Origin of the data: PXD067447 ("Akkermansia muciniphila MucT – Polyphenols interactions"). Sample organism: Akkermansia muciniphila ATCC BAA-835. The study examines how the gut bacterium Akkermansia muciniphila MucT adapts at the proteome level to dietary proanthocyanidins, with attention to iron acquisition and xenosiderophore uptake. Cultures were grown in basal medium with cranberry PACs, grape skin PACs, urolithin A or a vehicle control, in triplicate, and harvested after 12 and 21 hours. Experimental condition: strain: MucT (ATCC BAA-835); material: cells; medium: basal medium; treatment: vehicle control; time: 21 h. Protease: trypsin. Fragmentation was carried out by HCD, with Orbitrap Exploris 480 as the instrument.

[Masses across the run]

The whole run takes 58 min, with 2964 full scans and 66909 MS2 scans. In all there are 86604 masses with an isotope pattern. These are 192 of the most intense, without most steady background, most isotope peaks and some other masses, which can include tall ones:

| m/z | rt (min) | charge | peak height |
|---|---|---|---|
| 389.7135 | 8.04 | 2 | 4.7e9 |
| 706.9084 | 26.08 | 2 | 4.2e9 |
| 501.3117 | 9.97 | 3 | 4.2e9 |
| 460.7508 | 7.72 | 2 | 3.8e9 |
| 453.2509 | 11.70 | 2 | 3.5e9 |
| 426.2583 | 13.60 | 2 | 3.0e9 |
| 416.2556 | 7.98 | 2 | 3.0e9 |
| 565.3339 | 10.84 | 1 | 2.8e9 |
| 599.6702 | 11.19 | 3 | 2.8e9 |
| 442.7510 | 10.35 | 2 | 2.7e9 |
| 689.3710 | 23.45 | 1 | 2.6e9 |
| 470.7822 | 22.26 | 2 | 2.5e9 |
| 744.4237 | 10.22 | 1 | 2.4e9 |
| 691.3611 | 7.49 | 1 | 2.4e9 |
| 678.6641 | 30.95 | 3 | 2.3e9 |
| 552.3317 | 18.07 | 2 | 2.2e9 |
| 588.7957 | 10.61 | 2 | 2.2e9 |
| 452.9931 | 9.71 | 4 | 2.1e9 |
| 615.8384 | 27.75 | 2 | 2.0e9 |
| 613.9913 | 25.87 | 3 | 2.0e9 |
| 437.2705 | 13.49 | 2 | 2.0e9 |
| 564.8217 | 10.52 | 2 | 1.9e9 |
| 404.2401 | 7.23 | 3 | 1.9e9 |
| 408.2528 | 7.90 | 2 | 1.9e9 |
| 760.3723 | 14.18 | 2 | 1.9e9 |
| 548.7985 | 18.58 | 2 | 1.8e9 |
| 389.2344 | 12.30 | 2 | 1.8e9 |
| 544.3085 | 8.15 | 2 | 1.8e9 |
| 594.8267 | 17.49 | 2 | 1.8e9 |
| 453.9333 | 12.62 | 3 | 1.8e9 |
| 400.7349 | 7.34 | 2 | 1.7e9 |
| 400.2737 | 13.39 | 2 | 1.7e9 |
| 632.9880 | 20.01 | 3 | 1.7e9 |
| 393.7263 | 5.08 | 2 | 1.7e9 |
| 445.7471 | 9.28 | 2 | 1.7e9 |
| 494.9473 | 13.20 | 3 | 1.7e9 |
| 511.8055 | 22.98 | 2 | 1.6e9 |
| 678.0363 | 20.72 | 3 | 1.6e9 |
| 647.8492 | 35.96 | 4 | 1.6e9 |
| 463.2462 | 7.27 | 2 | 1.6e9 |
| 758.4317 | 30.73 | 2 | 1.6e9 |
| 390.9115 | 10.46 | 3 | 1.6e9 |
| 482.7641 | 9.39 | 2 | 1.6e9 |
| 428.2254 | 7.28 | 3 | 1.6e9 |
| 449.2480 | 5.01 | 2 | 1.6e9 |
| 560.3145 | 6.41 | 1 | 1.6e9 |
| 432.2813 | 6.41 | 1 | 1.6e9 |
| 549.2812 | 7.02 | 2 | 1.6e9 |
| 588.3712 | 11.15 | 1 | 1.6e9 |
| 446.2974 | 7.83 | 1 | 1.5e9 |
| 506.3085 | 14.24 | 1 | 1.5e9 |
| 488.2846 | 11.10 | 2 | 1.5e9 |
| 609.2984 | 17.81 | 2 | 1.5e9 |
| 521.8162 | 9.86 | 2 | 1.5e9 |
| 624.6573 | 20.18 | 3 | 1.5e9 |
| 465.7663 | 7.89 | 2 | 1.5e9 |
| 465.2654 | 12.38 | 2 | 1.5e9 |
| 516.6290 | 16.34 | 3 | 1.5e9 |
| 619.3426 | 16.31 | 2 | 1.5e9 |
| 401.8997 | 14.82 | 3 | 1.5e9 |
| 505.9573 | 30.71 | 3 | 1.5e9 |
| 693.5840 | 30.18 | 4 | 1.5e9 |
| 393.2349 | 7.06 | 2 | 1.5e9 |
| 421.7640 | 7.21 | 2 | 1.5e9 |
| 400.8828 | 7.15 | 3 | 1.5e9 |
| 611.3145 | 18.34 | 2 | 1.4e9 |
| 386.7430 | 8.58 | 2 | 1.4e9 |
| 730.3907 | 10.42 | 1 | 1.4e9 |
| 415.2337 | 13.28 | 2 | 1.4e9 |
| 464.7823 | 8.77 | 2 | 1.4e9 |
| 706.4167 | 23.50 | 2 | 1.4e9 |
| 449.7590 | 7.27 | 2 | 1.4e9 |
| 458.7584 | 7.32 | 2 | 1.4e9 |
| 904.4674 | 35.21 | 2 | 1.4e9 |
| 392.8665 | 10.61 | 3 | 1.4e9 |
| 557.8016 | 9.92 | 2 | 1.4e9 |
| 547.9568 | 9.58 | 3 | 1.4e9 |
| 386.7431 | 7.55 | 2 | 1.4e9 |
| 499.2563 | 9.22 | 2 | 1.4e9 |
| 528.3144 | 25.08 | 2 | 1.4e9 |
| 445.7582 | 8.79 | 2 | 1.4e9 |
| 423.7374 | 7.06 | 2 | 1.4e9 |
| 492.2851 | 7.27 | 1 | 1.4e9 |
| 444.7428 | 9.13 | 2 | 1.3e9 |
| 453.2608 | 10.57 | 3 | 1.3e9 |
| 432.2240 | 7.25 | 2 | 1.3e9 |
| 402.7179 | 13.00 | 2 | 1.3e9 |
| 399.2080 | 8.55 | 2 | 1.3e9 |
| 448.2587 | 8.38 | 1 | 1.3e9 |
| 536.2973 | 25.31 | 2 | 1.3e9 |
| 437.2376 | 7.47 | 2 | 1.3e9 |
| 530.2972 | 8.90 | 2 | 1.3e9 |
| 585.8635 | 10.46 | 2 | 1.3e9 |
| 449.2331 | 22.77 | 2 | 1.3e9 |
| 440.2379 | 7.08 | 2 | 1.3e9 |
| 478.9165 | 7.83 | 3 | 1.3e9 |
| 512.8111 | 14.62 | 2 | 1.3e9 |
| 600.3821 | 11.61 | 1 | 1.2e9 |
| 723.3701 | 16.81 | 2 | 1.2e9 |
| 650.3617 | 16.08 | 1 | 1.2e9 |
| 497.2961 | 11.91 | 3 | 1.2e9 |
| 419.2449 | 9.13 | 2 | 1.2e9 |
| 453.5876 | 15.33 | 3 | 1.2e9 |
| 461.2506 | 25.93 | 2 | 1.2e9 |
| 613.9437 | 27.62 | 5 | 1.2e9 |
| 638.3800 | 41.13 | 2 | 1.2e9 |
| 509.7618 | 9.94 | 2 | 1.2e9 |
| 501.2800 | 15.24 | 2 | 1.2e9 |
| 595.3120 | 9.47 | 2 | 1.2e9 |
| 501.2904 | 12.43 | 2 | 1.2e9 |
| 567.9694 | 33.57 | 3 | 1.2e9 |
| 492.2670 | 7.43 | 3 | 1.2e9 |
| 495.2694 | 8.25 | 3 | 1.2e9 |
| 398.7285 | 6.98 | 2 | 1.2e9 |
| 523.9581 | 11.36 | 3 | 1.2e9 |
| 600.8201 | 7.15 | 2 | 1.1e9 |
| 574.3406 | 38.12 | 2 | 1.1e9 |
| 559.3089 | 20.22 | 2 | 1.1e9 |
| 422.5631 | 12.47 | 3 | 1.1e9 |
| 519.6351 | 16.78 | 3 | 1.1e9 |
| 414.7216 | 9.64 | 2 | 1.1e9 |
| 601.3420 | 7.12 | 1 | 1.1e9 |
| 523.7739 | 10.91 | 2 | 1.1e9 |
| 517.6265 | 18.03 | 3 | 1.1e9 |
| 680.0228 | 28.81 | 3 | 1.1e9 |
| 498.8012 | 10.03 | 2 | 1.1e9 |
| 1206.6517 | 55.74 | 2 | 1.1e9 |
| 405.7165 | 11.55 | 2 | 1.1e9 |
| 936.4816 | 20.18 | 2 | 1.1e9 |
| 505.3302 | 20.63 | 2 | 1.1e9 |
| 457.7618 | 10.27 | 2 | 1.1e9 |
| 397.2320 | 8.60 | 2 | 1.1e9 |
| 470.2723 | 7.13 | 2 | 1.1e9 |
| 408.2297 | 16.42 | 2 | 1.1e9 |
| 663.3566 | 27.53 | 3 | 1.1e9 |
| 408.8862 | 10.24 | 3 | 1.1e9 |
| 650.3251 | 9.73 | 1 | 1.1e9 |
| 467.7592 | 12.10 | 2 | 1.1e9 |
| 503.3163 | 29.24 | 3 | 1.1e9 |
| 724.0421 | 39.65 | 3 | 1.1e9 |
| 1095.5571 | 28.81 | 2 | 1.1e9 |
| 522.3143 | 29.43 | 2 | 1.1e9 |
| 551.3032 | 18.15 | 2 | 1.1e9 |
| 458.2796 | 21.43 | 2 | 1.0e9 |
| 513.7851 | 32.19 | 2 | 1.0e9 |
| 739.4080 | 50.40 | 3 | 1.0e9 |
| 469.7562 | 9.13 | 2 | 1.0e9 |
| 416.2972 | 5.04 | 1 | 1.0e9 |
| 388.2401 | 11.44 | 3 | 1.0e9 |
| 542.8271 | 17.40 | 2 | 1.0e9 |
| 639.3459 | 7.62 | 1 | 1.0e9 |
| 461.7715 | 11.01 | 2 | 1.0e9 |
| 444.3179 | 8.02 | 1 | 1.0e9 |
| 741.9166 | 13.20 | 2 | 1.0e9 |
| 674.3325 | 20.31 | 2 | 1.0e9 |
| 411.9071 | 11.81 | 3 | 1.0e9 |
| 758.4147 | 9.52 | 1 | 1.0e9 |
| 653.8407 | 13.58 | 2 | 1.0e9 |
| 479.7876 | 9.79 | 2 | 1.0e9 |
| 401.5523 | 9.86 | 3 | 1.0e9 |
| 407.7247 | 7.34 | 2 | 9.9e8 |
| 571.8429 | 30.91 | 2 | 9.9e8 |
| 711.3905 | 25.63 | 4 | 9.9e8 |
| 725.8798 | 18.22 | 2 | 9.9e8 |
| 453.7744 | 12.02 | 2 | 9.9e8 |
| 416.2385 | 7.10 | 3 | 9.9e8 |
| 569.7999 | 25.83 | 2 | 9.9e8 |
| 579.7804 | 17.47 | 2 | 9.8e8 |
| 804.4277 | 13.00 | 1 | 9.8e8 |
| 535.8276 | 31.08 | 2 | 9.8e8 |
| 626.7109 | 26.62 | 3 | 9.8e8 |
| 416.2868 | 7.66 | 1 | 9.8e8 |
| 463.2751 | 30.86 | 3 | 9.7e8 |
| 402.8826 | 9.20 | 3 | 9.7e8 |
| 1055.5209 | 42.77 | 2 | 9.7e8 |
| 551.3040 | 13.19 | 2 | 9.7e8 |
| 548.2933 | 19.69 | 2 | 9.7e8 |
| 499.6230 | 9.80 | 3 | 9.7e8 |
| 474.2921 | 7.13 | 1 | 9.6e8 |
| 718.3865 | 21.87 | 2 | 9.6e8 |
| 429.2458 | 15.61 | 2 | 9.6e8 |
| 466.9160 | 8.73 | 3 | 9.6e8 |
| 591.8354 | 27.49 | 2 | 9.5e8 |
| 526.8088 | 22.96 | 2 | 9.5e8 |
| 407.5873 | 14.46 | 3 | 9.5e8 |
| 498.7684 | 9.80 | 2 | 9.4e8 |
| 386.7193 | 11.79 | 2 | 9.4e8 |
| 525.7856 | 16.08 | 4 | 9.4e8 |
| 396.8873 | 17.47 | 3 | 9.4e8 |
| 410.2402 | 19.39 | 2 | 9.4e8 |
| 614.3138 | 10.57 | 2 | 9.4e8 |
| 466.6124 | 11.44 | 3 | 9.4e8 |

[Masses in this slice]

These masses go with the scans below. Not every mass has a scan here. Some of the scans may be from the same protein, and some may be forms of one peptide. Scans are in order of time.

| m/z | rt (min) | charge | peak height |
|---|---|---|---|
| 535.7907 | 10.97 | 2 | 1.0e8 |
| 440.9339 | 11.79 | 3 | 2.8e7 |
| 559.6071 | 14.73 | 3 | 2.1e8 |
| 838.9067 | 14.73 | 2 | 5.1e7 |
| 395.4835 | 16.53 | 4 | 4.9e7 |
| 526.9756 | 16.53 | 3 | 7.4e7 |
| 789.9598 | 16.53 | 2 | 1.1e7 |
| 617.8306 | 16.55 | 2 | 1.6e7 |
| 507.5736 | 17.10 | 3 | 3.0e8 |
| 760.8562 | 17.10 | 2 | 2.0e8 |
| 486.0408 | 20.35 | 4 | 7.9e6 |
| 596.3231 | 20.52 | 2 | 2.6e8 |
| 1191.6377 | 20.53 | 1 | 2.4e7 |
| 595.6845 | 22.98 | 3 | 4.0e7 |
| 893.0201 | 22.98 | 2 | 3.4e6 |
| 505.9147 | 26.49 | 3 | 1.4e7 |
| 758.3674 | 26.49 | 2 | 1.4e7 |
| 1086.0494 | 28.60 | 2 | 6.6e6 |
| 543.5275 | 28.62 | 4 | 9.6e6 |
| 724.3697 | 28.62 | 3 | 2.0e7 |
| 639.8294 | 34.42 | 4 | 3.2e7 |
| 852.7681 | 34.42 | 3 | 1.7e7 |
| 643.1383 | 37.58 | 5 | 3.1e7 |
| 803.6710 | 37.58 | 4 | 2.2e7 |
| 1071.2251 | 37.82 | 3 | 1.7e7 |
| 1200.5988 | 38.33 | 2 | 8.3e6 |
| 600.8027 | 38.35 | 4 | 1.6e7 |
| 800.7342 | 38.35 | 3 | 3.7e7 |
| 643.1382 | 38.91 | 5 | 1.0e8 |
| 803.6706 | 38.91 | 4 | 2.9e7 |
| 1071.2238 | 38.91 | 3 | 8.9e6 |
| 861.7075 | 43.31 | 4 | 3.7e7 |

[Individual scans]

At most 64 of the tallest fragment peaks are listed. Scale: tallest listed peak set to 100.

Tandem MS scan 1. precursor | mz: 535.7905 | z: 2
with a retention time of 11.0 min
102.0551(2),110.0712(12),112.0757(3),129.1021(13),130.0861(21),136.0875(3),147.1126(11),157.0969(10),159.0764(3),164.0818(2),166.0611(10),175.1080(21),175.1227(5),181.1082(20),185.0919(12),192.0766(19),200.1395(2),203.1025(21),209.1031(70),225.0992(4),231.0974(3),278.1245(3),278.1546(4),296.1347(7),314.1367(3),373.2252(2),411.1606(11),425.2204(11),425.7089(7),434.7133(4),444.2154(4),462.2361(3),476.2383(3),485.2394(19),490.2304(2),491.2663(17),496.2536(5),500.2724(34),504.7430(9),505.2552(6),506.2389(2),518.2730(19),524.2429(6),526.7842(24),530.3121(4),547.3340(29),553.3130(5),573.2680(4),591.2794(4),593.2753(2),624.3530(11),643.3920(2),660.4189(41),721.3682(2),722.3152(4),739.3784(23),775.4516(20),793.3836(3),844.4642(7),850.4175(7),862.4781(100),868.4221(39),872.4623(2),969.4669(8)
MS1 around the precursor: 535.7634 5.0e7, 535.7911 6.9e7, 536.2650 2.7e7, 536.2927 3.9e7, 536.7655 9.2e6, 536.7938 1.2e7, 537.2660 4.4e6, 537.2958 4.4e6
ID: AHSDIPFKR
Match probability: 0.99
Protein: Beta-ketoacyl-[acyl-carrier-protein] synthase III (fabH, B2UPJ0)
Interpreted peaks: 547.3340: y(4) | 660.4189: y(5) | 775.4516: y(6) | 862.4781: y(7) | 500.2724: y(8)(2+) | 209.1031: b(2) | 296.1347: b(3) | 411.1606: b(4) | 524.2429: b(5) | 530.3121: y(4)-NH3 | 643.3920: y(5)-NH3 | 844.4642: y(7)-H2O | 491.2663: y(8)-H2O(2+) | 278.1245: b(3)-H2O | 506.2389: b(5)-H2O | 181.1082: a(2) | 496.2536: a(5) | 526.7842: p-H2O(2+) | 225.0992: HS internal | 373.2252: PFK internal | 110.0712: imm. H

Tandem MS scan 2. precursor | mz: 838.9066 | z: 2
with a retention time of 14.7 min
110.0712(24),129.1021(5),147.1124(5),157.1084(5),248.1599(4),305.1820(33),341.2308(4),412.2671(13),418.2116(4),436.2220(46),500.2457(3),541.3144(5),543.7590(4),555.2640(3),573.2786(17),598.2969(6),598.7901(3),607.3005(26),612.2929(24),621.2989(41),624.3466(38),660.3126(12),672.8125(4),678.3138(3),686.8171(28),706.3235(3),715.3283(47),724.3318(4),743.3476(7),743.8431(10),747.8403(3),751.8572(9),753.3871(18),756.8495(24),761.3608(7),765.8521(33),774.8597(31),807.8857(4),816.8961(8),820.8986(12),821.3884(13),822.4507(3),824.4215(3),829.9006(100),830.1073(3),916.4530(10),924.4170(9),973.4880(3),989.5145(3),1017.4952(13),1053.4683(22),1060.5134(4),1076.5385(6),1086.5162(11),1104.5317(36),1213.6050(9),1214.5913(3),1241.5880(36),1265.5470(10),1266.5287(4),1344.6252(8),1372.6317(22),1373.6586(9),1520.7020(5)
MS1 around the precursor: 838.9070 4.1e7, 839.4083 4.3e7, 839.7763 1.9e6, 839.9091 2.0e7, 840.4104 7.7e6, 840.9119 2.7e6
ID: RIAAPDEYTSHMGTK
Match probability: 0.99
Protein: Beta-ketoacyl-[acyl-carrier-protein] synthase III (fabH, B2UPJ0)
Interpreted peaks: 147.1124: y(1) | 248.1599: y(2) | 305.1820: y(3) | 436.2220: y(4) | 573.2786: y(5) | 660.3126: y(6) | 761.3608: y(7) | 924.4170: y(8) | 1053.4683: y(9) | 1265.5470: y(11) | 1520.7020: y(14) | 341.2308: b(3) | 412.2671: b(4) | 624.3466: b(6) | 753.3871: b(7) | 916.4530: b(8) | 1017.4952: b(9) | 1104.5317: b(10) | 1241.5880: b(11) | 621.2989: b(11)(2+) | 1372.6317: b(12) | 686.8171: b(12)(2+) | 715.3283: b(13)(2+) | 765.8521: b(14)(2+) | 129.1021: y(1)-H2O | 418.2116: y(4)-H2O | 743.3476: y(7)-H2O | 751.8572: y(14)-H2O(2+) | 500.2457: b(9)-H2O(2+) | 1086.5162: b(10)-H2O | 543.7590: b(10)-H2O(2+) | 612.2929: b(11)-H2O(2+) | 706.3235: b(13)-H2O(2+) | 756.8495: b(14)-H2O(2+) | 1076.5385: a(10) | 829.9006: p-H2O(2+) | 110.0712: imm. H

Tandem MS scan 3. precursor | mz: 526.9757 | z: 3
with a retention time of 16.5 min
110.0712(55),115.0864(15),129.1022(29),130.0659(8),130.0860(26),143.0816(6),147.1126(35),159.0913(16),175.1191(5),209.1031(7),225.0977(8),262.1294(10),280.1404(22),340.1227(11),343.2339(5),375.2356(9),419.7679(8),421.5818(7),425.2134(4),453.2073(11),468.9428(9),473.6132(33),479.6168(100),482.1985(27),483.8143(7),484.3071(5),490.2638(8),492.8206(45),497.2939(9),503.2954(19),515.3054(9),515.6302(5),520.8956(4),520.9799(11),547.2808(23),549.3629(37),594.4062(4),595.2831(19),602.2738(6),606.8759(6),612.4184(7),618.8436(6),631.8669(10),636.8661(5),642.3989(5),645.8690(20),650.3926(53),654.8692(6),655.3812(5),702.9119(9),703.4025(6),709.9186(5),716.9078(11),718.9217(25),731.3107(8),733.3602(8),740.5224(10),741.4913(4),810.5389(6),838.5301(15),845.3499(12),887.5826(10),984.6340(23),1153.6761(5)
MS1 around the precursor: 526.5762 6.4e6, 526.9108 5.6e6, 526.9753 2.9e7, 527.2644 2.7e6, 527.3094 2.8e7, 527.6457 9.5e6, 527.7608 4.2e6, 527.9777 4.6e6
ID: AAHSDIPFKRLPVK
Match probability: 0.99
Protein: Beta-ketoacyl-[acyl-carrier-protein] synthase III (fabH, B2UPJ0)
Interpreted peaks: 147.1126: y(1) | 343.2339: y(3) | 612.4184: y(5) | 887.5826: y(7) | 984.6340: y(8) | 492.8206: y(8)(2+) | 549.3629: y(9)(2+) | 606.8759: y(10)(2+) | 650.3926: y(11)(2+) | 718.9217: y(12)(2+) | 479.6168: y(12)(3+) | 503.2954: y(13)(3+) | 143.0816: b(2) | 280.1404: b(3) | 482.1985: b(5) | 595.2831: b(6) | 618.8436: b(11)(2+) | 716.9078: b(13)(2+) | 129.1022: y(1)-H2O | 130.0860: y(1)-NH3 | 484.3071: y(8)-NH3(2+) | 709.9186: y(12)-H2O(2+) | 262.1294: b(3)-H2O | 115.0864: a(2) | 209.1031: AH internal | 225.0977: HS internal | 340.1227: HSD internal | 453.2073: HSDI internal | 110.0712: imm. H

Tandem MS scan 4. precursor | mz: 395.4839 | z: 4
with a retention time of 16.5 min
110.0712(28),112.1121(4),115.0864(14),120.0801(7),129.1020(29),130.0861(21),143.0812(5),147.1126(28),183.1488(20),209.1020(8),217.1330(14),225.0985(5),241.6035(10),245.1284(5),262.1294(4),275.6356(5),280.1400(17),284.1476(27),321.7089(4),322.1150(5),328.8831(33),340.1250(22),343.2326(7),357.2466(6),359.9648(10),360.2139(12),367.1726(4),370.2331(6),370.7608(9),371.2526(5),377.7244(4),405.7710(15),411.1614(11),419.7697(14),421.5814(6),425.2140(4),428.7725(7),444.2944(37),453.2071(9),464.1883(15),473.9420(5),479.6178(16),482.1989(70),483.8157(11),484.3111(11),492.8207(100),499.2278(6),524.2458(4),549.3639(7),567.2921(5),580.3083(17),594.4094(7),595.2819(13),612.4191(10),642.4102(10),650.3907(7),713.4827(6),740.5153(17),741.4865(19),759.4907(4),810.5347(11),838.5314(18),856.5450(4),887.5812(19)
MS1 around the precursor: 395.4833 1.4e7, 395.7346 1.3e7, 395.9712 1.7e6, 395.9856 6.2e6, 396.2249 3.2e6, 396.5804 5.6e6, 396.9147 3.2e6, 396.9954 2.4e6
The same neutral mass as scan 3, at another charge and at about the same time. Recurring here: scan 3's y(1), y(3), y(5), y(7), y(8)(2+), y(9)(2+), y(11)(2+) and y(12)(3+).
ID: AAHSDIPFKRLPVK
Match probability: 0.99
Protein: Beta-ketoacyl-[acyl-carrier-protein] synthase III (fabH, B2UPJ0)
Interpreted peaks: 147.1126: y(1) | 343.2326: y(3) | 612.4191: y(5) | 740.5153: y(6) | 370.7608: y(6)(2+) | 887.5812: y(7) | 444.2944: y(7)(2+) | 492.8207: y(8)(2+) | 328.8831: y(8)(3+) | 549.3639: y(9)(2+) | 650.3907: y(11)(2+) | 479.6178: y(12)(3+) | 359.9648: y(12)(4+) | 377.7244: y(13)(4+) | 143.0812: b(2) | 280.1400: b(3) | 367.1726: b(4) | 482.1989: b(5) | 241.6035: b(5)(2+) | 595.2819: b(6) | 129.1020: y(1)-H2O | 130.0861: y(1)-NH3 | 484.3111: y(8)-NH3(2+) | 262.1294: b(3)-H2O | 464.1883: b(5)-H2O | 115.0864: a(2) | 567.2921: a(6) | 209.1020: AH internal | 217.1330: PF-CO internal | 225.0985: HS internal | 245.1284: PF internal | 322.1150: HSD-H2O internal | 340.1250: HSD internal | 411.1614: AHSD internal | 453.2071: HSDI internal | 642.4102: PFKRL internal | 110.0712: imm. H | 120.0801: imm. F | 360.2139: y(12)(4+) 13C

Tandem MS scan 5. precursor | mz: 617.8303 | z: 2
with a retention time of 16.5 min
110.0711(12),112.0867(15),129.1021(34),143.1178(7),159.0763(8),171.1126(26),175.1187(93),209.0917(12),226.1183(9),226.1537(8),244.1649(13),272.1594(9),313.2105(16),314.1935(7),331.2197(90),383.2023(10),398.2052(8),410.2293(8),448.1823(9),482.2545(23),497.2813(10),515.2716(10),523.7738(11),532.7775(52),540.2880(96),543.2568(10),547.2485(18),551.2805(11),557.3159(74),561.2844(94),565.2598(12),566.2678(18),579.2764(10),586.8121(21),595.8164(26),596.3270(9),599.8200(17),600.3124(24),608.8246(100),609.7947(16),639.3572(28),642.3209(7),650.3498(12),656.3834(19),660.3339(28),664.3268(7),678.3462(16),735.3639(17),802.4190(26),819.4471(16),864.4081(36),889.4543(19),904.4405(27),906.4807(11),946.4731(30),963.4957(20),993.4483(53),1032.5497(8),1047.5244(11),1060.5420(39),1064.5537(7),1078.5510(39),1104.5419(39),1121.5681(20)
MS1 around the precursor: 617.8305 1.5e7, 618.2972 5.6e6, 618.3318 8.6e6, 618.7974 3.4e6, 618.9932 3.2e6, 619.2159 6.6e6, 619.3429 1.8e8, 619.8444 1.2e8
ID: IGTGSYVPERR
Match probability: 0.99
Protein: Beta-ketoacyl-[acyl-carrier-protein] synthase III (fabH, B2UPJ0)
Interpreted peaks: 175.1187: y(1) | 331.2197: y(2) | 557.3159: y(4) | 656.3834: y(5) | 819.4471: y(6) | 410.2293: y(6)(2+) | 906.4807: y(7) | 963.4957: y(8) | 482.2545: y(8)(2+) | 1064.5537: y(9) | 532.7775: y(9)(2+) | 1121.5681: y(10) | 561.2844: y(10)(2+) | 171.1126: b(2) | 272.1594: b(3) | 579.2764: b(6) | 678.3462: b(7) | 904.4405: b(9) | 1060.5420: b(10) | 313.2105: y(2)-H2O | 314.1935: y(2)-NH3 | 540.2880: y(4)-NH3 | 639.3572: y(5)-NH3 | 802.4190: y(6)-NH3 | 889.4543: y(7)-NH3 | 946.4731: y(8)-NH3 | 1047.5244: y(9)-NH3 | 523.7738: y(9)-H2O(2+) | 1104.5419: y(10)-NH3 | 398.2052: b(5)-H2O | 660.3339: b(7)-H2O | 143.1178: a(2) | 244.1649: a(3) | 551.2805: a(6) | 650.3498: a(7) | 1032.5497: a(10) | 608.8246: p-H2O(2+) | 159.0763: GT internal | 383.2023: PER internal | 112.0867: imm. R-NH3

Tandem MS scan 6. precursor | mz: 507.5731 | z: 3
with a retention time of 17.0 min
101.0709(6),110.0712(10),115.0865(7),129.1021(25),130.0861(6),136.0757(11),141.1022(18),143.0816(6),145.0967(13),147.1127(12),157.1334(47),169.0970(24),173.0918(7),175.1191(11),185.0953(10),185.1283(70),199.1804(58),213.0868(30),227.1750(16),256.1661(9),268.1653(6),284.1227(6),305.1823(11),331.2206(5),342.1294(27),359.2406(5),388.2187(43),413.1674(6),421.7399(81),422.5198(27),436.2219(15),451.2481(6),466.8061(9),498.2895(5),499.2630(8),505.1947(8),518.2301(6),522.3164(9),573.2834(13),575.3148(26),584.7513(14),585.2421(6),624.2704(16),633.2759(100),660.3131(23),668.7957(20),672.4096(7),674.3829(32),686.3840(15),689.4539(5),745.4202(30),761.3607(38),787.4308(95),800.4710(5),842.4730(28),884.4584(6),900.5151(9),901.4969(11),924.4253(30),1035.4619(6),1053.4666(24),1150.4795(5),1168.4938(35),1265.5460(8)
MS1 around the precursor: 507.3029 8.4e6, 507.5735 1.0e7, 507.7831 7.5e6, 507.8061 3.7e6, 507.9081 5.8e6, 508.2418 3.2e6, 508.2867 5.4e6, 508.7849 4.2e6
Against scan 2, the neutral mass is about 156.10 Da lighter. The peaks in common include scan 2's y(3), y(4), y(5), y(6), y(7), y(8), y(9) and y(11). Shifted by that mass: scan 2's b(3) to 185.1283 (b(2) here), b(4) to 256.1661 (b(3) here).
ID: IAAPDEYTSHMGTK
Match probability: 0.99
Protein: Beta-ketoacyl-[acyl-carrier-protein] synthase III (fabH, B2UPJ0)
Interpreted peaks: 147.1127: y(1) | 305.1823: y(3) | 436.2219: y(4) | 573.2834: y(5) | 660.3131: y(6) | 761.3607: y(7) | 924.4253: y(8) | 1053.4666: y(9) | 1168.4938: y(10) | 584.7513: y(10)(2+) | 1265.5460: y(11) | 633.2759: y(11)(2+) | 422.5198: y(11)(3+) | 668.7957: y(12)(2+) | 185.1283: b(2) | 256.1661: b(3) | 129.1021: y(1)-H2O | 130.0861: y(1)-NH3 | 1035.4619: y(9)-H2O | 518.2301: y(9)-H2O(2+) | 1150.4795: y(10)-H2O | 624.2704: y(11)-H2O(2+) | 157.1334: a(2) | 115.0865: AA-CO internal | 141.1022: AP-CO internal | 143.0816: AA internal | 169.0970: AP internal | 213.0868: PD internal | 284.1227: APD internal | 342.1294: PDE internal | 413.1674: APDE internal | 505.1947: PDEY internal | 110.0712: imm. H | 136.0757: imm. Y
Likely also present: TAPAVTDAIR, charge 2, m/z 507.78; its peaks: 173.0918: b(2) | 175.1191: y(1) | 359.2406: y(3) | 575.3148: y(5) | 674.3829: y(6) | 745.4202: y(7) | 842.4730: y(8)

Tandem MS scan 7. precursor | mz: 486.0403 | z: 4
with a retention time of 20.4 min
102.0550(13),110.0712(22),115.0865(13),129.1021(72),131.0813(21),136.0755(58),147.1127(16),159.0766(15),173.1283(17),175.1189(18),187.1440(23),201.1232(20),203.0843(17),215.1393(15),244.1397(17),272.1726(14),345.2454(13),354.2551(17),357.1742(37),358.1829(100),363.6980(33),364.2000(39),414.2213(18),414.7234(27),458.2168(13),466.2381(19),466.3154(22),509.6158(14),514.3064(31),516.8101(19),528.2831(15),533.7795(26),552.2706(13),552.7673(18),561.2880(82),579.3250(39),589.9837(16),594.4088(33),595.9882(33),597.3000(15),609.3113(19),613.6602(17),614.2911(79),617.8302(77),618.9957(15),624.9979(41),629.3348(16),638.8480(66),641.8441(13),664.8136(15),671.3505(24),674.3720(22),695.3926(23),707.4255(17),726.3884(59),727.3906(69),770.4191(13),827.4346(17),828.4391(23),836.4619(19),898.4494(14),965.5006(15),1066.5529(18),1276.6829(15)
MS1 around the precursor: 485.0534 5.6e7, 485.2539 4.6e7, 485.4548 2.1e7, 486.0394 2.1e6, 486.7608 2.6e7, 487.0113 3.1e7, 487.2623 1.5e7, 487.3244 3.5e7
ID: RLPVKIIGTGSYVPERR
Match probability: 0.90
Protein: Beta-ketoacyl-[acyl-carrier-protein] synthase III (fabH, B2UPJ0)
Interpreted peaks: 175.1189: y(1) | 561.2880: y(10)(2+) | 617.8302: y(11)(2+) | 674.3720: y(12)(2+) | 466.3154: b(4) | 594.4088: b(5) | 609.3113: y(11)-NH3(2+) | 345.2454: b(6)-H2O(2+) | 102.0550: imm. E | 136.0755: imm. Y
Likely also present: SRNPEAYRELYTITPDKNPR, charge 5, m/z 484.85; its peaks: 244.1397: b(2) | 272.1726: y(2) | 358.1829: b(3) | 514.3064: y(4) | 629.3348: y(5) | 726.3884: y(6) | 827.4346: y(7)

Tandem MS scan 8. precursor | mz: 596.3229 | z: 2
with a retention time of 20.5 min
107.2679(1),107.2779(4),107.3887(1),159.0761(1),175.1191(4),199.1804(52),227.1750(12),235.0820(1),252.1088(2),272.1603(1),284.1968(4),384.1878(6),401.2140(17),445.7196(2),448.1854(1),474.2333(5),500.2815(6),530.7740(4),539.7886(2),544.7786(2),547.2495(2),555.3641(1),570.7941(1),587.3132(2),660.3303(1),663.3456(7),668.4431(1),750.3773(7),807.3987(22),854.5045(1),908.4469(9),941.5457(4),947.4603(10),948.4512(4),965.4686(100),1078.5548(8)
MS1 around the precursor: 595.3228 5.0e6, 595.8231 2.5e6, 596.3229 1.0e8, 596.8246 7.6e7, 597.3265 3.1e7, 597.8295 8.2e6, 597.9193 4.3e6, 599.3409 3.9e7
ID: IIGTGSYVPER
Match probability: 0.99
Protein: Beta-ketoacyl-[acyl-carrier-protein] synthase III (fabH, B2UPJ0)
Interpreted peaks: 175.1191: y(1) | 401.2140: y(3) | 500.2815: y(4) | 663.3456: y(5) | 750.3773: y(6) | 807.3987: y(7) | 908.4469: y(8) | 965.4686: y(9) | 1078.5548: y(10) | 227.1750: b(2) | 284.1968: b(3) | 384.1878: y(3)-NH3 | 445.7196: y(8)-H2O(2+) | 947.4603: y(9)-H2O | 474.2333: y(9)-H2O(2+) | 530.7740: y(10)-H2O(2+) | 199.1804: a(2) | 587.3132: p-H2O(2+) | 159.0761: GT internal | 272.1603: IGT internal

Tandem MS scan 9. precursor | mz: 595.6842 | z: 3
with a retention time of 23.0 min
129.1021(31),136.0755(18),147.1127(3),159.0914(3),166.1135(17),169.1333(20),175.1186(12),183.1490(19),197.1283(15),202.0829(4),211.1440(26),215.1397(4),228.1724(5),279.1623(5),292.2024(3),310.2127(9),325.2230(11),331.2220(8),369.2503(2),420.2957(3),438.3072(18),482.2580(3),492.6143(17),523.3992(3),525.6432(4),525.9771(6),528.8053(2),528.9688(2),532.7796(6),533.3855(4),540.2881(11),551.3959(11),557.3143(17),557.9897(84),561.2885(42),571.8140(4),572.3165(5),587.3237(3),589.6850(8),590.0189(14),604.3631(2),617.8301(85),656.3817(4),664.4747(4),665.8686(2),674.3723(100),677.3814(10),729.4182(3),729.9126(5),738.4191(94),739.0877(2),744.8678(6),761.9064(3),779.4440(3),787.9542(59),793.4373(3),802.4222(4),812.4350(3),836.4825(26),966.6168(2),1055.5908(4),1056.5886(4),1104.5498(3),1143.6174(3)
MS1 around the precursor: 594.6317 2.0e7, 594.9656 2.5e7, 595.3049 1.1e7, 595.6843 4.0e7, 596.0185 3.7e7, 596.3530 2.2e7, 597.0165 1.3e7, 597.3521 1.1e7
Against scan 7, the neutral mass is about 156.10 Da lighter. Shared peaks include scan 7's y(1), y(10)(2+), y(11)(2+) and y(12)(2+). Moved by the same mass: scan 7's b(4) to 310.2127 (b(3) here), b(5) to 438.3072 (b(4) here).
ID: LPVKIIGTGSYVPERR
Match probability: 0.99
Protein: Beta-ketoacyl-[acyl-carrier-protein] synthase III (fabH, B2UPJ0)
Interpreted peaks: 175.1186: y(1) | 331.2220: y(2) | 166.1135: y(2)(2+) | 557.3143: y(4) | 279.1623: y(4)(2+) | 656.3817: y(5) | 482.2580: y(8)(2+) | 532.7796: y(9)(2+) | 561.2885: y(10)(2+) | 617.8301: y(11)(2+) | 674.3723: y(12)(2+) | 738.4191: y(13)(2+) | 492.6143: y(13)(3+) | 787.9542: y(14)(2+) | 836.4825: y(15)(2+) | 557.9897: y(15)(3+) | 211.1440: b(2) | 310.2127: b(3) | 438.3072: b(4) | 551.3959: b(5) | 664.4747: b(6) | 540.2881: y(4)-NH3 | 802.4222: y(6)-NH3 | 1104.5498: y(10)-NH3 | 729.4182: y(13)-H2O(2+) | 729.9126: y(13)-NH3(2+) | 779.4440: y(14)-NH3(2+) | 292.2024: b(3)-H2O | 420.2957: b(4)-H2O | 533.3855: b(5)-H2O | 183.1490: a(2) | 523.3992: a(5) | 589.6850: p-H2O(3+) | 169.1333: PV-CO internal | 197.1283: PV internal | 228.1724: VK internal | 325.2230: PVK internal | 136.0755: imm. Y | 590.0189: p-H2O(3+) 13C

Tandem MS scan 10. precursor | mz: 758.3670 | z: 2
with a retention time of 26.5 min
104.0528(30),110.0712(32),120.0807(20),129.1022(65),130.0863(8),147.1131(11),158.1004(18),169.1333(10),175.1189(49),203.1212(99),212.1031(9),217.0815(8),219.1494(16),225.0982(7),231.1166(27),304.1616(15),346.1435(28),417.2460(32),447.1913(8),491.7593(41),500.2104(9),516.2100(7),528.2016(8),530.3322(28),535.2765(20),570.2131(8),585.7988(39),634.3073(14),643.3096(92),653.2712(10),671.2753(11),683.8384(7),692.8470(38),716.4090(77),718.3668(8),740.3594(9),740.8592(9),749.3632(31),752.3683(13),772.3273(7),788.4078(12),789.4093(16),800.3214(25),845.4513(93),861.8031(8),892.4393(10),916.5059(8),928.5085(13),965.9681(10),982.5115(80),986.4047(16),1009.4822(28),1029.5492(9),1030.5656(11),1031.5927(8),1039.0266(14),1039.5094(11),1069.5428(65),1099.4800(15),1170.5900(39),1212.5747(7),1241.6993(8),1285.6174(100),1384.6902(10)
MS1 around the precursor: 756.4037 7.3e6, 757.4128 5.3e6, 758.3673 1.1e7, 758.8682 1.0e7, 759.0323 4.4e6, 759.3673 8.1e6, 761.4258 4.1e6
ID: MVDTSHEWIIER
Match probability: 0.99
Protein: Beta-ketoacyl-[acyl-carrier-protein] synthase III (fabH, B2UPJ0)
Interpreted peaks: 175.1189: y(1) | 304.1616: y(2) | 417.2460: y(3) | 530.3322: y(4) | 716.4090: y(5) | 845.4513: y(6) | 982.5115: y(7) | 491.7593: y(7)(2+) | 1069.5428: y(8) | 535.2765: y(8)(2+) | 1170.5900: y(9) | 585.7988: y(9)(2+) | 1285.6174: y(10) | 643.3096: y(10)(2+) | 1384.6902: y(11) | 692.8470: y(11)(2+) | 231.1166: b(2) | 346.1435: b(3) | 447.1913: b(4) | 671.2753: b(6) | 800.3214: b(7) | 986.4047: b(8) | 1099.4800: b(9) | 1212.5747: b(10) | 634.3073: y(10)-H2O(2+) | 683.8384: y(11)-H2O(2+) | 516.2100: b(5)-H2O | 653.2712: b(6)-H2O | 203.1212: a(2) | 772.3273: a(7) | 749.3632: p-H2O(2+) | 217.0815: DT internal | 225.0982: SH internal | 104.0528: imm. M | 110.0712: imm. H

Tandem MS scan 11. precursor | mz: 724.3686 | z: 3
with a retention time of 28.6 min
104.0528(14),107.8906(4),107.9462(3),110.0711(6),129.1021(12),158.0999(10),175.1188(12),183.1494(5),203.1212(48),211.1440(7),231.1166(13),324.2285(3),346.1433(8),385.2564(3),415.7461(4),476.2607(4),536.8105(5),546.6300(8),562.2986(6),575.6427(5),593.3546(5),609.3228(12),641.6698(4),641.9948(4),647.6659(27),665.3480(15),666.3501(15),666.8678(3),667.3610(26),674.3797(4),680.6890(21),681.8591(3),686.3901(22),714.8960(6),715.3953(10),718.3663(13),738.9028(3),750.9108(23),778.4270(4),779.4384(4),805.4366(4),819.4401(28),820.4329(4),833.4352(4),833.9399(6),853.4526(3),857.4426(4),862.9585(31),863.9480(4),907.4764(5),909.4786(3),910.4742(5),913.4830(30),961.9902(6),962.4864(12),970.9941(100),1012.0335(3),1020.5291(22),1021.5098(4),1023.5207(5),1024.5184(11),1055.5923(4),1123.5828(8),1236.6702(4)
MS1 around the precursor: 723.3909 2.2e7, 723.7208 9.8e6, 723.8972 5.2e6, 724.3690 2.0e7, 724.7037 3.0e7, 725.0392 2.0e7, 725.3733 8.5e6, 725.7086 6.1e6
Against scan 10, this peptide measures about 655.36 Da heavier. Recurring here: that scan's b(2), b(3) and y(1). Moved by the same mass, divided by the ion's charge: that scan's y(7)(2+) to 819.4401 (y(13)(2+) here), y(8)(2+) to 862.9585 (y(14)(2+) here), y(9)(2+) to 913.4830 (y(15)(2+) here), y(10)(2+) to 970.9941 (y(16)(2+) here), y(11)(2+) to 1020.5291 (y(17)(2+) here).
ID: MVDTSHEWIIERTGIVER
Match probability: 0.99
Protein: Beta-ketoacyl-[acyl-carrier-protein] synthase III (fabH, B2UPJ0)
Interpreted peaks: 175.1188: y(1) | 674.3797: y(6) | 415.7461: y(7)(2+) | 536.8105: y(9)(2+) | 593.3546: y(10)(2+) | 686.3901: y(11)(2+) | 750.9108: y(12)(2+) | 819.4401: y(13)(2+) | 862.9585: y(14)(2+) | 913.4830: y(15)(2+) | 609.3228: y(15)(3+) | 970.9941: y(16)(2+) | 647.6659: y(16)(3+) | 1020.5291: y(17)(2+) | 680.6890: y(17)(3+) | 231.1166: b(2) | 346.1433: b(3) | 1055.5923: y(9)-NH3 | 961.9902: y(16)-H2O(2+) | 962.4864: y(16)-NH3(2+) | 203.1212: a(2) | 718.3663: p-H2O(3+) | 104.0528: imm. M | 110.0711: imm. H

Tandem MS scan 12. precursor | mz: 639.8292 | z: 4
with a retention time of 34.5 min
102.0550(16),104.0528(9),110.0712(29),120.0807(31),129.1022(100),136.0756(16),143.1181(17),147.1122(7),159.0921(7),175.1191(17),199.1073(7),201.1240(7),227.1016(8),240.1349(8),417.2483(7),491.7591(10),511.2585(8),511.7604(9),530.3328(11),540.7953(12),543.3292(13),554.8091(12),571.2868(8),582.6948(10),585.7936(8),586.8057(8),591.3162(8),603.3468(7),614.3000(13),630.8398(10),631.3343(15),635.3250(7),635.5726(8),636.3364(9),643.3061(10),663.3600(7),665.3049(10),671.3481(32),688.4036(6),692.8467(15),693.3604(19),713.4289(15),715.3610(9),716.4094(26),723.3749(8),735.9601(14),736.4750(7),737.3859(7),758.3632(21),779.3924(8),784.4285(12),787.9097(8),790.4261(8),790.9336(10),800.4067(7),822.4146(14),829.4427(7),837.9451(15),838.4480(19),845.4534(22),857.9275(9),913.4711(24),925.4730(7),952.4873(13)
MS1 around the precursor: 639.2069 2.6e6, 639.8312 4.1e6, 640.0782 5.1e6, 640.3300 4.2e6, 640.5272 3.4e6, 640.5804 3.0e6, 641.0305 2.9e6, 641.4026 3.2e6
Compared with scan 10, the neutral mass is about 1040.57 Da heavier. Shared peaks include that scan's y(3), y(4), y(5), y(6), y(7)(2+), y(9)(2+), y(10)(2+) and y(11)(2+).
ID: RLTNADLEKMVDTSHEWIIER
Match probability: 0.99
Protein: Beta-ketoacyl-[acyl-carrier-protein] synthase III (fabH, B2UPJ0)
Interpreted peaks: 175.1191: y(1) | 417.2483: y(3) | 530.3328: y(4) | 716.4094: y(5) | 845.4534: y(6) | 491.7591: y(7)(2+) | 585.7936: y(9)(2+) | 643.3061: y(10)(2+) | 692.8467: y(11)(2+) | 758.3632: y(12)(2+) | 822.4146: y(13)(2+) | 671.3481: b(6) | 784.4285: b(7) | 913.4711: b(8) | 586.8057: b(10)(2+) | 636.3364: b(11)(2+) | 787.9097: b(14)(2+) | 571.2868: b(15)(3+) | 614.3000: b(16)(3+) | 779.3924: b(14)-NH3(2+) | 635.3250: p-H2O(4+) | 635.5726: p-NH3(4+) | 102.0550: imm. E | 104.0528: imm. M | 110.0712: imm. H | 159.0921: imm. W

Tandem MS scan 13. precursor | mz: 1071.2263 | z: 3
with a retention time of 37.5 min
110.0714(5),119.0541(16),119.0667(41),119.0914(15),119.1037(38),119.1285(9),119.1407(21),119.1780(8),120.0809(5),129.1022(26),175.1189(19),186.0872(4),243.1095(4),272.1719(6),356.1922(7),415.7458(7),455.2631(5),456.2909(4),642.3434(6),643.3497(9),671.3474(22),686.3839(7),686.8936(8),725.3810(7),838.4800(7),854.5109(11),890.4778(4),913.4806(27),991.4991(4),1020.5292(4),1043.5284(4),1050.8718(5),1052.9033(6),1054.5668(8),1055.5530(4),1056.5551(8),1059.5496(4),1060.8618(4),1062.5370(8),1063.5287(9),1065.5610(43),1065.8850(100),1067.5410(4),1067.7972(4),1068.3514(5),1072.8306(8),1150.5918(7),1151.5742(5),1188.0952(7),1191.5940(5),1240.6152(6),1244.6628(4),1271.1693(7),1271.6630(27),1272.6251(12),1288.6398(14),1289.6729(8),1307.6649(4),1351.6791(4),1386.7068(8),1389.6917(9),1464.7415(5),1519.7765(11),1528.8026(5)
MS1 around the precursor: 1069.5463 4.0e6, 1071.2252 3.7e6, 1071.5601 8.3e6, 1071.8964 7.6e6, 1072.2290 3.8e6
Relative to scan 12, the neutral mass is about 655.37 Da heavier. The peaks in common include scan 12's b(6), b(8) and y(1). Shifted by that mass, divided by the ion's charge: that scan's y(11)(2+) to 1020.5292 (y(17)(2+) here).
ID: RLTNADLEKMVDTSHEWIIERTGIVER
Match probability: 0.90
Protein: Beta-ketoacyl-[acyl-carrier-protein] synthase III (fabH, B2UPJ0)
Interpreted peaks: 175.1189: y(1) | 415.7458: y(7)(2+) | 686.3839: y(11)(2+) | 1020.5292: y(17)(2+) | 1271.1693: y(21)(2+) | 671.3474: b(6) | 913.4806: b(8) | 1386.7068: b(12) | 1191.5940: b(20)(2+) | 1519.7765: y(26)-NH3(2+) | 643.3497: a(6) | 110.0714: imm. H

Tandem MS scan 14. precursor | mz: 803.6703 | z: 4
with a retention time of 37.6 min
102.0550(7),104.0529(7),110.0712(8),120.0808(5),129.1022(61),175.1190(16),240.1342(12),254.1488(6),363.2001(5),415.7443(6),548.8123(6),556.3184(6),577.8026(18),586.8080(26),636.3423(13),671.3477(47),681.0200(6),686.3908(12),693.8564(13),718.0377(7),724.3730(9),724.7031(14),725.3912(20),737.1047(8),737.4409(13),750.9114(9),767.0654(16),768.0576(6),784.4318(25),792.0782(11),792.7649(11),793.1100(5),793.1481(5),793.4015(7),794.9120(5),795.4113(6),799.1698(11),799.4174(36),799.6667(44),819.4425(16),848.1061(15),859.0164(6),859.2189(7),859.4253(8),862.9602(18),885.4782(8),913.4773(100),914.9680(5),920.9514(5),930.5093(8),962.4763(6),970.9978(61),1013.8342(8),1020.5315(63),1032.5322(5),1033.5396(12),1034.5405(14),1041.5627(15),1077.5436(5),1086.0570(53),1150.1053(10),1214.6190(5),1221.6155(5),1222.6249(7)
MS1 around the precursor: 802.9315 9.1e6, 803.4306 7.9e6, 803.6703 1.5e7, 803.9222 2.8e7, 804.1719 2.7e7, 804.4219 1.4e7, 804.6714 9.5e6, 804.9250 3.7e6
Same neutral mass as scan 13, at another charge and at about the same time. Shared peaks include that scan's b(6), b(8), y(1), y(7)(2+), y(11)(2+) and y(17)(2+).
ID: RLTNADLEKMVDTSHEWIIERTGIVER
Match probability: 0.99
Protein: Beta-ketoacyl-[acyl-carrier-protein] synthase III (fabH, B2UPJ0)
Interpreted peaks: 175.1190: y(1) | 415.7443: y(7)(2+) | 686.3908: y(11)(2+) | 750.9114: y(12)(2+) | 819.4425: y(13)(2+) | 862.9602: y(14)(2+) | 970.9978: y(16)(2+) | 1020.5315: y(17)(2+) | 1086.0570: y(18)(2+) | 724.3730: y(18)(3+) | 1150.1053: y(19)(2+) | 767.0654: y(19)(3+) | 1214.6190: y(20)(2+) | 556.3184: b(5) | 671.3477: b(6) | 784.4318: b(7) | 913.4773: b(8) | 1041.5627: b(9) | 586.8080: b(10)(2+) | 636.3423: b(11)(2+) | 693.8564: b(12)(2+) | 920.9514: b(16)(2+) | 962.4763: y(16)-NH3(2+) | 1077.5436: y(18)-NH3(2+) | 577.8026: b(10)-H2O(2+) | 885.4782: a(8) | 799.1698: p-H2O(4+) | 799.4174: p-NH3(4+) | 102.0550: imm. E | 104.0529: imm. M | 110.0712: imm. H | 724.7031: y(18)(3+) 13C | 799.6667: p-NH3(4+) 13C

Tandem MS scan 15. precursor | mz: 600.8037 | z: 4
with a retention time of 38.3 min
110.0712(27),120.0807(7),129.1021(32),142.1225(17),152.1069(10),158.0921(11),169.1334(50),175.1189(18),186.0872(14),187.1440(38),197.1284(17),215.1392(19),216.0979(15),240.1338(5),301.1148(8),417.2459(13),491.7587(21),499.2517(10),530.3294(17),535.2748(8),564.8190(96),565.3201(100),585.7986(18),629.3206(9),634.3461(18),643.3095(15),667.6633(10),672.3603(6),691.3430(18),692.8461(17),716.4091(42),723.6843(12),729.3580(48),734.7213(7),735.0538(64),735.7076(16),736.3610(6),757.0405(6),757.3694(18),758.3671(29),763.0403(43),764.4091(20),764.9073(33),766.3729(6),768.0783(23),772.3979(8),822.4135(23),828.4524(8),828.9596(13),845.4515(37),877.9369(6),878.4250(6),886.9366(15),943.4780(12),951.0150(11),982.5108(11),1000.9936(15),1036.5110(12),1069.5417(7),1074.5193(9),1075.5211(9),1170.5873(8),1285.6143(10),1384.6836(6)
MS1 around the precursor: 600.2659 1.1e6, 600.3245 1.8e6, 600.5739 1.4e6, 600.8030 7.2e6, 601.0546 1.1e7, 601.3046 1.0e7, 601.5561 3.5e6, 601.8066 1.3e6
Relative to scan 12, the neutral mass is about 156.10 Da lighter. Recurring here: that scan's y(5), y(6), y(7)(2+), y(9)(2+), y(10)(2+), y(11)(2+), y(12)(2+) and y(13)(2+). Moved by the same mass: scan 12's b(8) to 757.3694 (b(7) here).
ID: LTNADLEKMVDTSHEWIIER
Match probability: 0.99
Protein: Beta-ketoacyl-[acyl-carrier-protein] synthase III (fabH, B2UPJ0)
Interpreted peaks: 175.1189: y(1) | 417.2459: y(3) | 530.3294: y(4) | 716.4091: y(5) | 845.4515: y(6) | 982.5108: y(7) | 491.7587: y(7)(2+) | 1069.5417: y(8) | 535.2748: y(8)(2+) | 1170.5873: y(9) | 585.7986: y(9)(2+) | 1285.6143: y(10) | 643.3095: y(10)(2+) | 1384.6836: y(11) | 692.8461: y(11)(2+) | 758.3671: y(12)(2+) | 822.4135: y(13)(2+) | 886.9366: y(14)(2+) | 943.4780: y(15)(2+) | 629.3206: y(15)(3+) | 1000.9936: y(16)(2+) | 667.6633: y(16)(3+) | 1036.5110: y(17)(2+) | 691.3430: y(17)(3+) | 729.3580: y(18)(3+) | 763.0403: y(19)(3+) | 215.1392: b(2) | 757.3694: b(7) | 158.0921: y(1)-NH3 | 877.9369: y(14)-H2O(2+) | 878.4250: y(14)-NH3(2+) | 197.1284: b(2)-H2O | 187.1440: a(2) | 186.0872: NA internal | 216.0979: TN internal | 301.1148: NAD internal | 110.0712: imm. H

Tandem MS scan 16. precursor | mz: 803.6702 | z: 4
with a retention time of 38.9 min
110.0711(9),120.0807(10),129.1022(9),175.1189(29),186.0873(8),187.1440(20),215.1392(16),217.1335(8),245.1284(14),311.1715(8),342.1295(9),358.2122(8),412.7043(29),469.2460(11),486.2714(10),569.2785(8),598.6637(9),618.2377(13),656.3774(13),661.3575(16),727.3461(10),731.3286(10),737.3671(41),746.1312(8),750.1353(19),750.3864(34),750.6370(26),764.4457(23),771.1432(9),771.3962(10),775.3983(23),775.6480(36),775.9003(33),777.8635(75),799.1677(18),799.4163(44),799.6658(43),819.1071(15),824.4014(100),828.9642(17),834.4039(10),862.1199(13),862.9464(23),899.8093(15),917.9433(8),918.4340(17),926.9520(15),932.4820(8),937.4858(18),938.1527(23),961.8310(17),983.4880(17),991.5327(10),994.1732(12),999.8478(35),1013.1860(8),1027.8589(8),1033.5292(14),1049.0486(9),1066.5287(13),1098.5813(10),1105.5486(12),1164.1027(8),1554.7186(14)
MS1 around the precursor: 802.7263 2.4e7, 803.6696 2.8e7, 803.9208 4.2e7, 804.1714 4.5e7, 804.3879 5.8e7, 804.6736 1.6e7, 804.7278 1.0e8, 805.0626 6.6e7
Relative to scan 15, this peptide measures about 811.47 Da heavier. Shared peaks include scan 15's b(2) and y(1). Moved by the same mass, divided by the ion's charge: that scan's y(9)(2+) to 991.5327 (y(16)(2+) here), y(10)(2+) to 1049.0486 (y(17)(2+) here), y(11)(2+) to 1098.5813 (y(18)(2+) here), y(12)(2+) to 1164.1027 (y(19)(2+) here), y(15)(3+) to 899.8093 (y(22)(3+) here).
ID: LTNADLEKMVDTSHEWIIERTGIVERR
Match probability: 0.99
Protein: Beta-ketoacyl-[acyl-carrier-protein] synthase III (fabH, B2UPJ0)
Interpreted peaks: 175.1189: y(1) | 764.4457: y(12)(2+) | 828.9642: y(13)(2+) | 598.6637: y(14)(3+) | 991.5327: y(16)(2+) | 661.3575: y(16)(3+) | 1049.0486: y(17)(2+) | 1098.5813: y(18)(2+) | 1164.1027: y(19)(2+) | 819.1071: y(20)(3+) | 862.1199: y(21)(3+) | 899.8093: y(22)(3+) | 938.1527: y(23)(3+) | 961.8310: y(24)(3+) | 999.8478: y(25)(3+) | 750.1353: y(25)(4+) | 1033.5292: y(26)(3+) | 775.3983: y(26)(4+) | 215.1392: b(2) | 1013.1860: b(26)(3+) | 311.1715: b(3)-H2O | 187.1440: a(2) | 799.1677: p-H2O(4+) | 799.4163: p-NH3(4+) | 110.0711: imm. H | 750.3864: y(25)(4+) 13C | 750.6370: y(25)(4+) 13C2 | 775.6480: y(26)(4+) 13C | 775.9003: y(26)(4+) 13C2 | 799.6658: p-NH3(4+) 13C
Likely also present: NSPFLQGLPDEFELPSAHAEGR, charge 3, m/z 804.39; its peaks: 569.2785: y(5) | 727.3461: y(7) | 824.4014: y(8) | 937.4858: y(9) | 1066.5287: y(10) | 1554.7186: y(14)

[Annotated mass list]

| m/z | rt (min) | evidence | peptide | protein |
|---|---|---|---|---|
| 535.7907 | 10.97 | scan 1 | AHSDIPFKR | fabH |
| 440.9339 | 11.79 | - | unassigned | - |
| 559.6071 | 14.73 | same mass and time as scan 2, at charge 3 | RIAAPDEYTSHMGTK | fabH |
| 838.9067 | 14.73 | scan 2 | RIAAPDEYTSHMGTK | fabH |
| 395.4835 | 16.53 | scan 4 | AAHSDIPFKRLPVK | fabH |
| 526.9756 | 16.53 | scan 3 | AAHSDIPFKRLPVK | fabH |
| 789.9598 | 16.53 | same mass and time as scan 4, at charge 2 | AAHSDIPFKRLPVK | fabH |
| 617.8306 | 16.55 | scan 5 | IGTGSYVPERR | fabH |
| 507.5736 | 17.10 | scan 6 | IAAPDEYTSHMGTK | fabH |
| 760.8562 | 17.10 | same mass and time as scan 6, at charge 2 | IAAPDEYTSHMGTK | fabH |
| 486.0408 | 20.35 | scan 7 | RLPVKIIGTGSYVPERR | fabH |
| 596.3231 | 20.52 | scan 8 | IIGTGSYVPER | fabH |
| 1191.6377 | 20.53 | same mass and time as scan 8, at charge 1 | IIGTGSYVPER | fabH |
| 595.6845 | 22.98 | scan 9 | LPVKIIGTGSYVPERR | fabH |
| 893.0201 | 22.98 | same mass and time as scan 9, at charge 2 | LPVKIIGTGSYVPERR | fabH |
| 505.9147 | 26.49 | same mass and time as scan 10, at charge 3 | MVDTSHEWIIER | fabH |
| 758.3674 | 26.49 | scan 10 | MVDTSHEWIIER | fabH |
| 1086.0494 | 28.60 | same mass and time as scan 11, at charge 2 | MVDTSHEWIIERTGIVER | fabH |
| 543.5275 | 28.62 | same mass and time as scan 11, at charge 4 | MVDTSHEWIIERTGIVER | fabH |
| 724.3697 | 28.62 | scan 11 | MVDTSHEWIIERTGIVER | fabH |
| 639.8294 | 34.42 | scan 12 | RLTNADLEKMVDTSHEWIIER | fabH |
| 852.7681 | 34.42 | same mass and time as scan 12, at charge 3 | RLTNADLEKMVDTSHEWIIER | fabH |
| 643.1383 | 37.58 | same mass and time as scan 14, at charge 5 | RLTNADLEKMVDTSHEWIIERTGIVER | fabH |
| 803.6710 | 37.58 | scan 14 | RLTNADLEKMVDTSHEWIIERTGIVER | fabH |
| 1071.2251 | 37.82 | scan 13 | RLTNADLEKMVDTSHEWIIERTGIVER | fabH |
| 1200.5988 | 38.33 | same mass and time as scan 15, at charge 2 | LTNADLEKMVDTSHEWIIER | fabH |
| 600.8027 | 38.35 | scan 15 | LTNADLEKMVDTSHEWIIER | fabH |
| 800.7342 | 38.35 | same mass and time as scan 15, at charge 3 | LTNADLEKMVDTSHEWIIER | fabH |
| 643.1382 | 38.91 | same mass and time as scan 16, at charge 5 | LTNADLEKMVDTSHEWIIERTGIVERR | fabH |
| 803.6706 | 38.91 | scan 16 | LTNADLEKMVDTSHEWIIERTGIVERR | fabH |
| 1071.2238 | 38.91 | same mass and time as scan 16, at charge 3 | LTNADLEKMVDTSHEWIIERTGIVERR | fabH |
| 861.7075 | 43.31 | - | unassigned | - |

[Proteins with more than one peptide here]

- Scans 1, 2, 3, 4, 5, 6, 7, 8, 9, 10, 11, 12, 13, 14, 15 and 16: 14 peptides of Beta-ketoacyl-[acyl-carrier-protein] synthase III (fabH, B2UPJ0). These scans cover residues 2-68 of its 339 residues.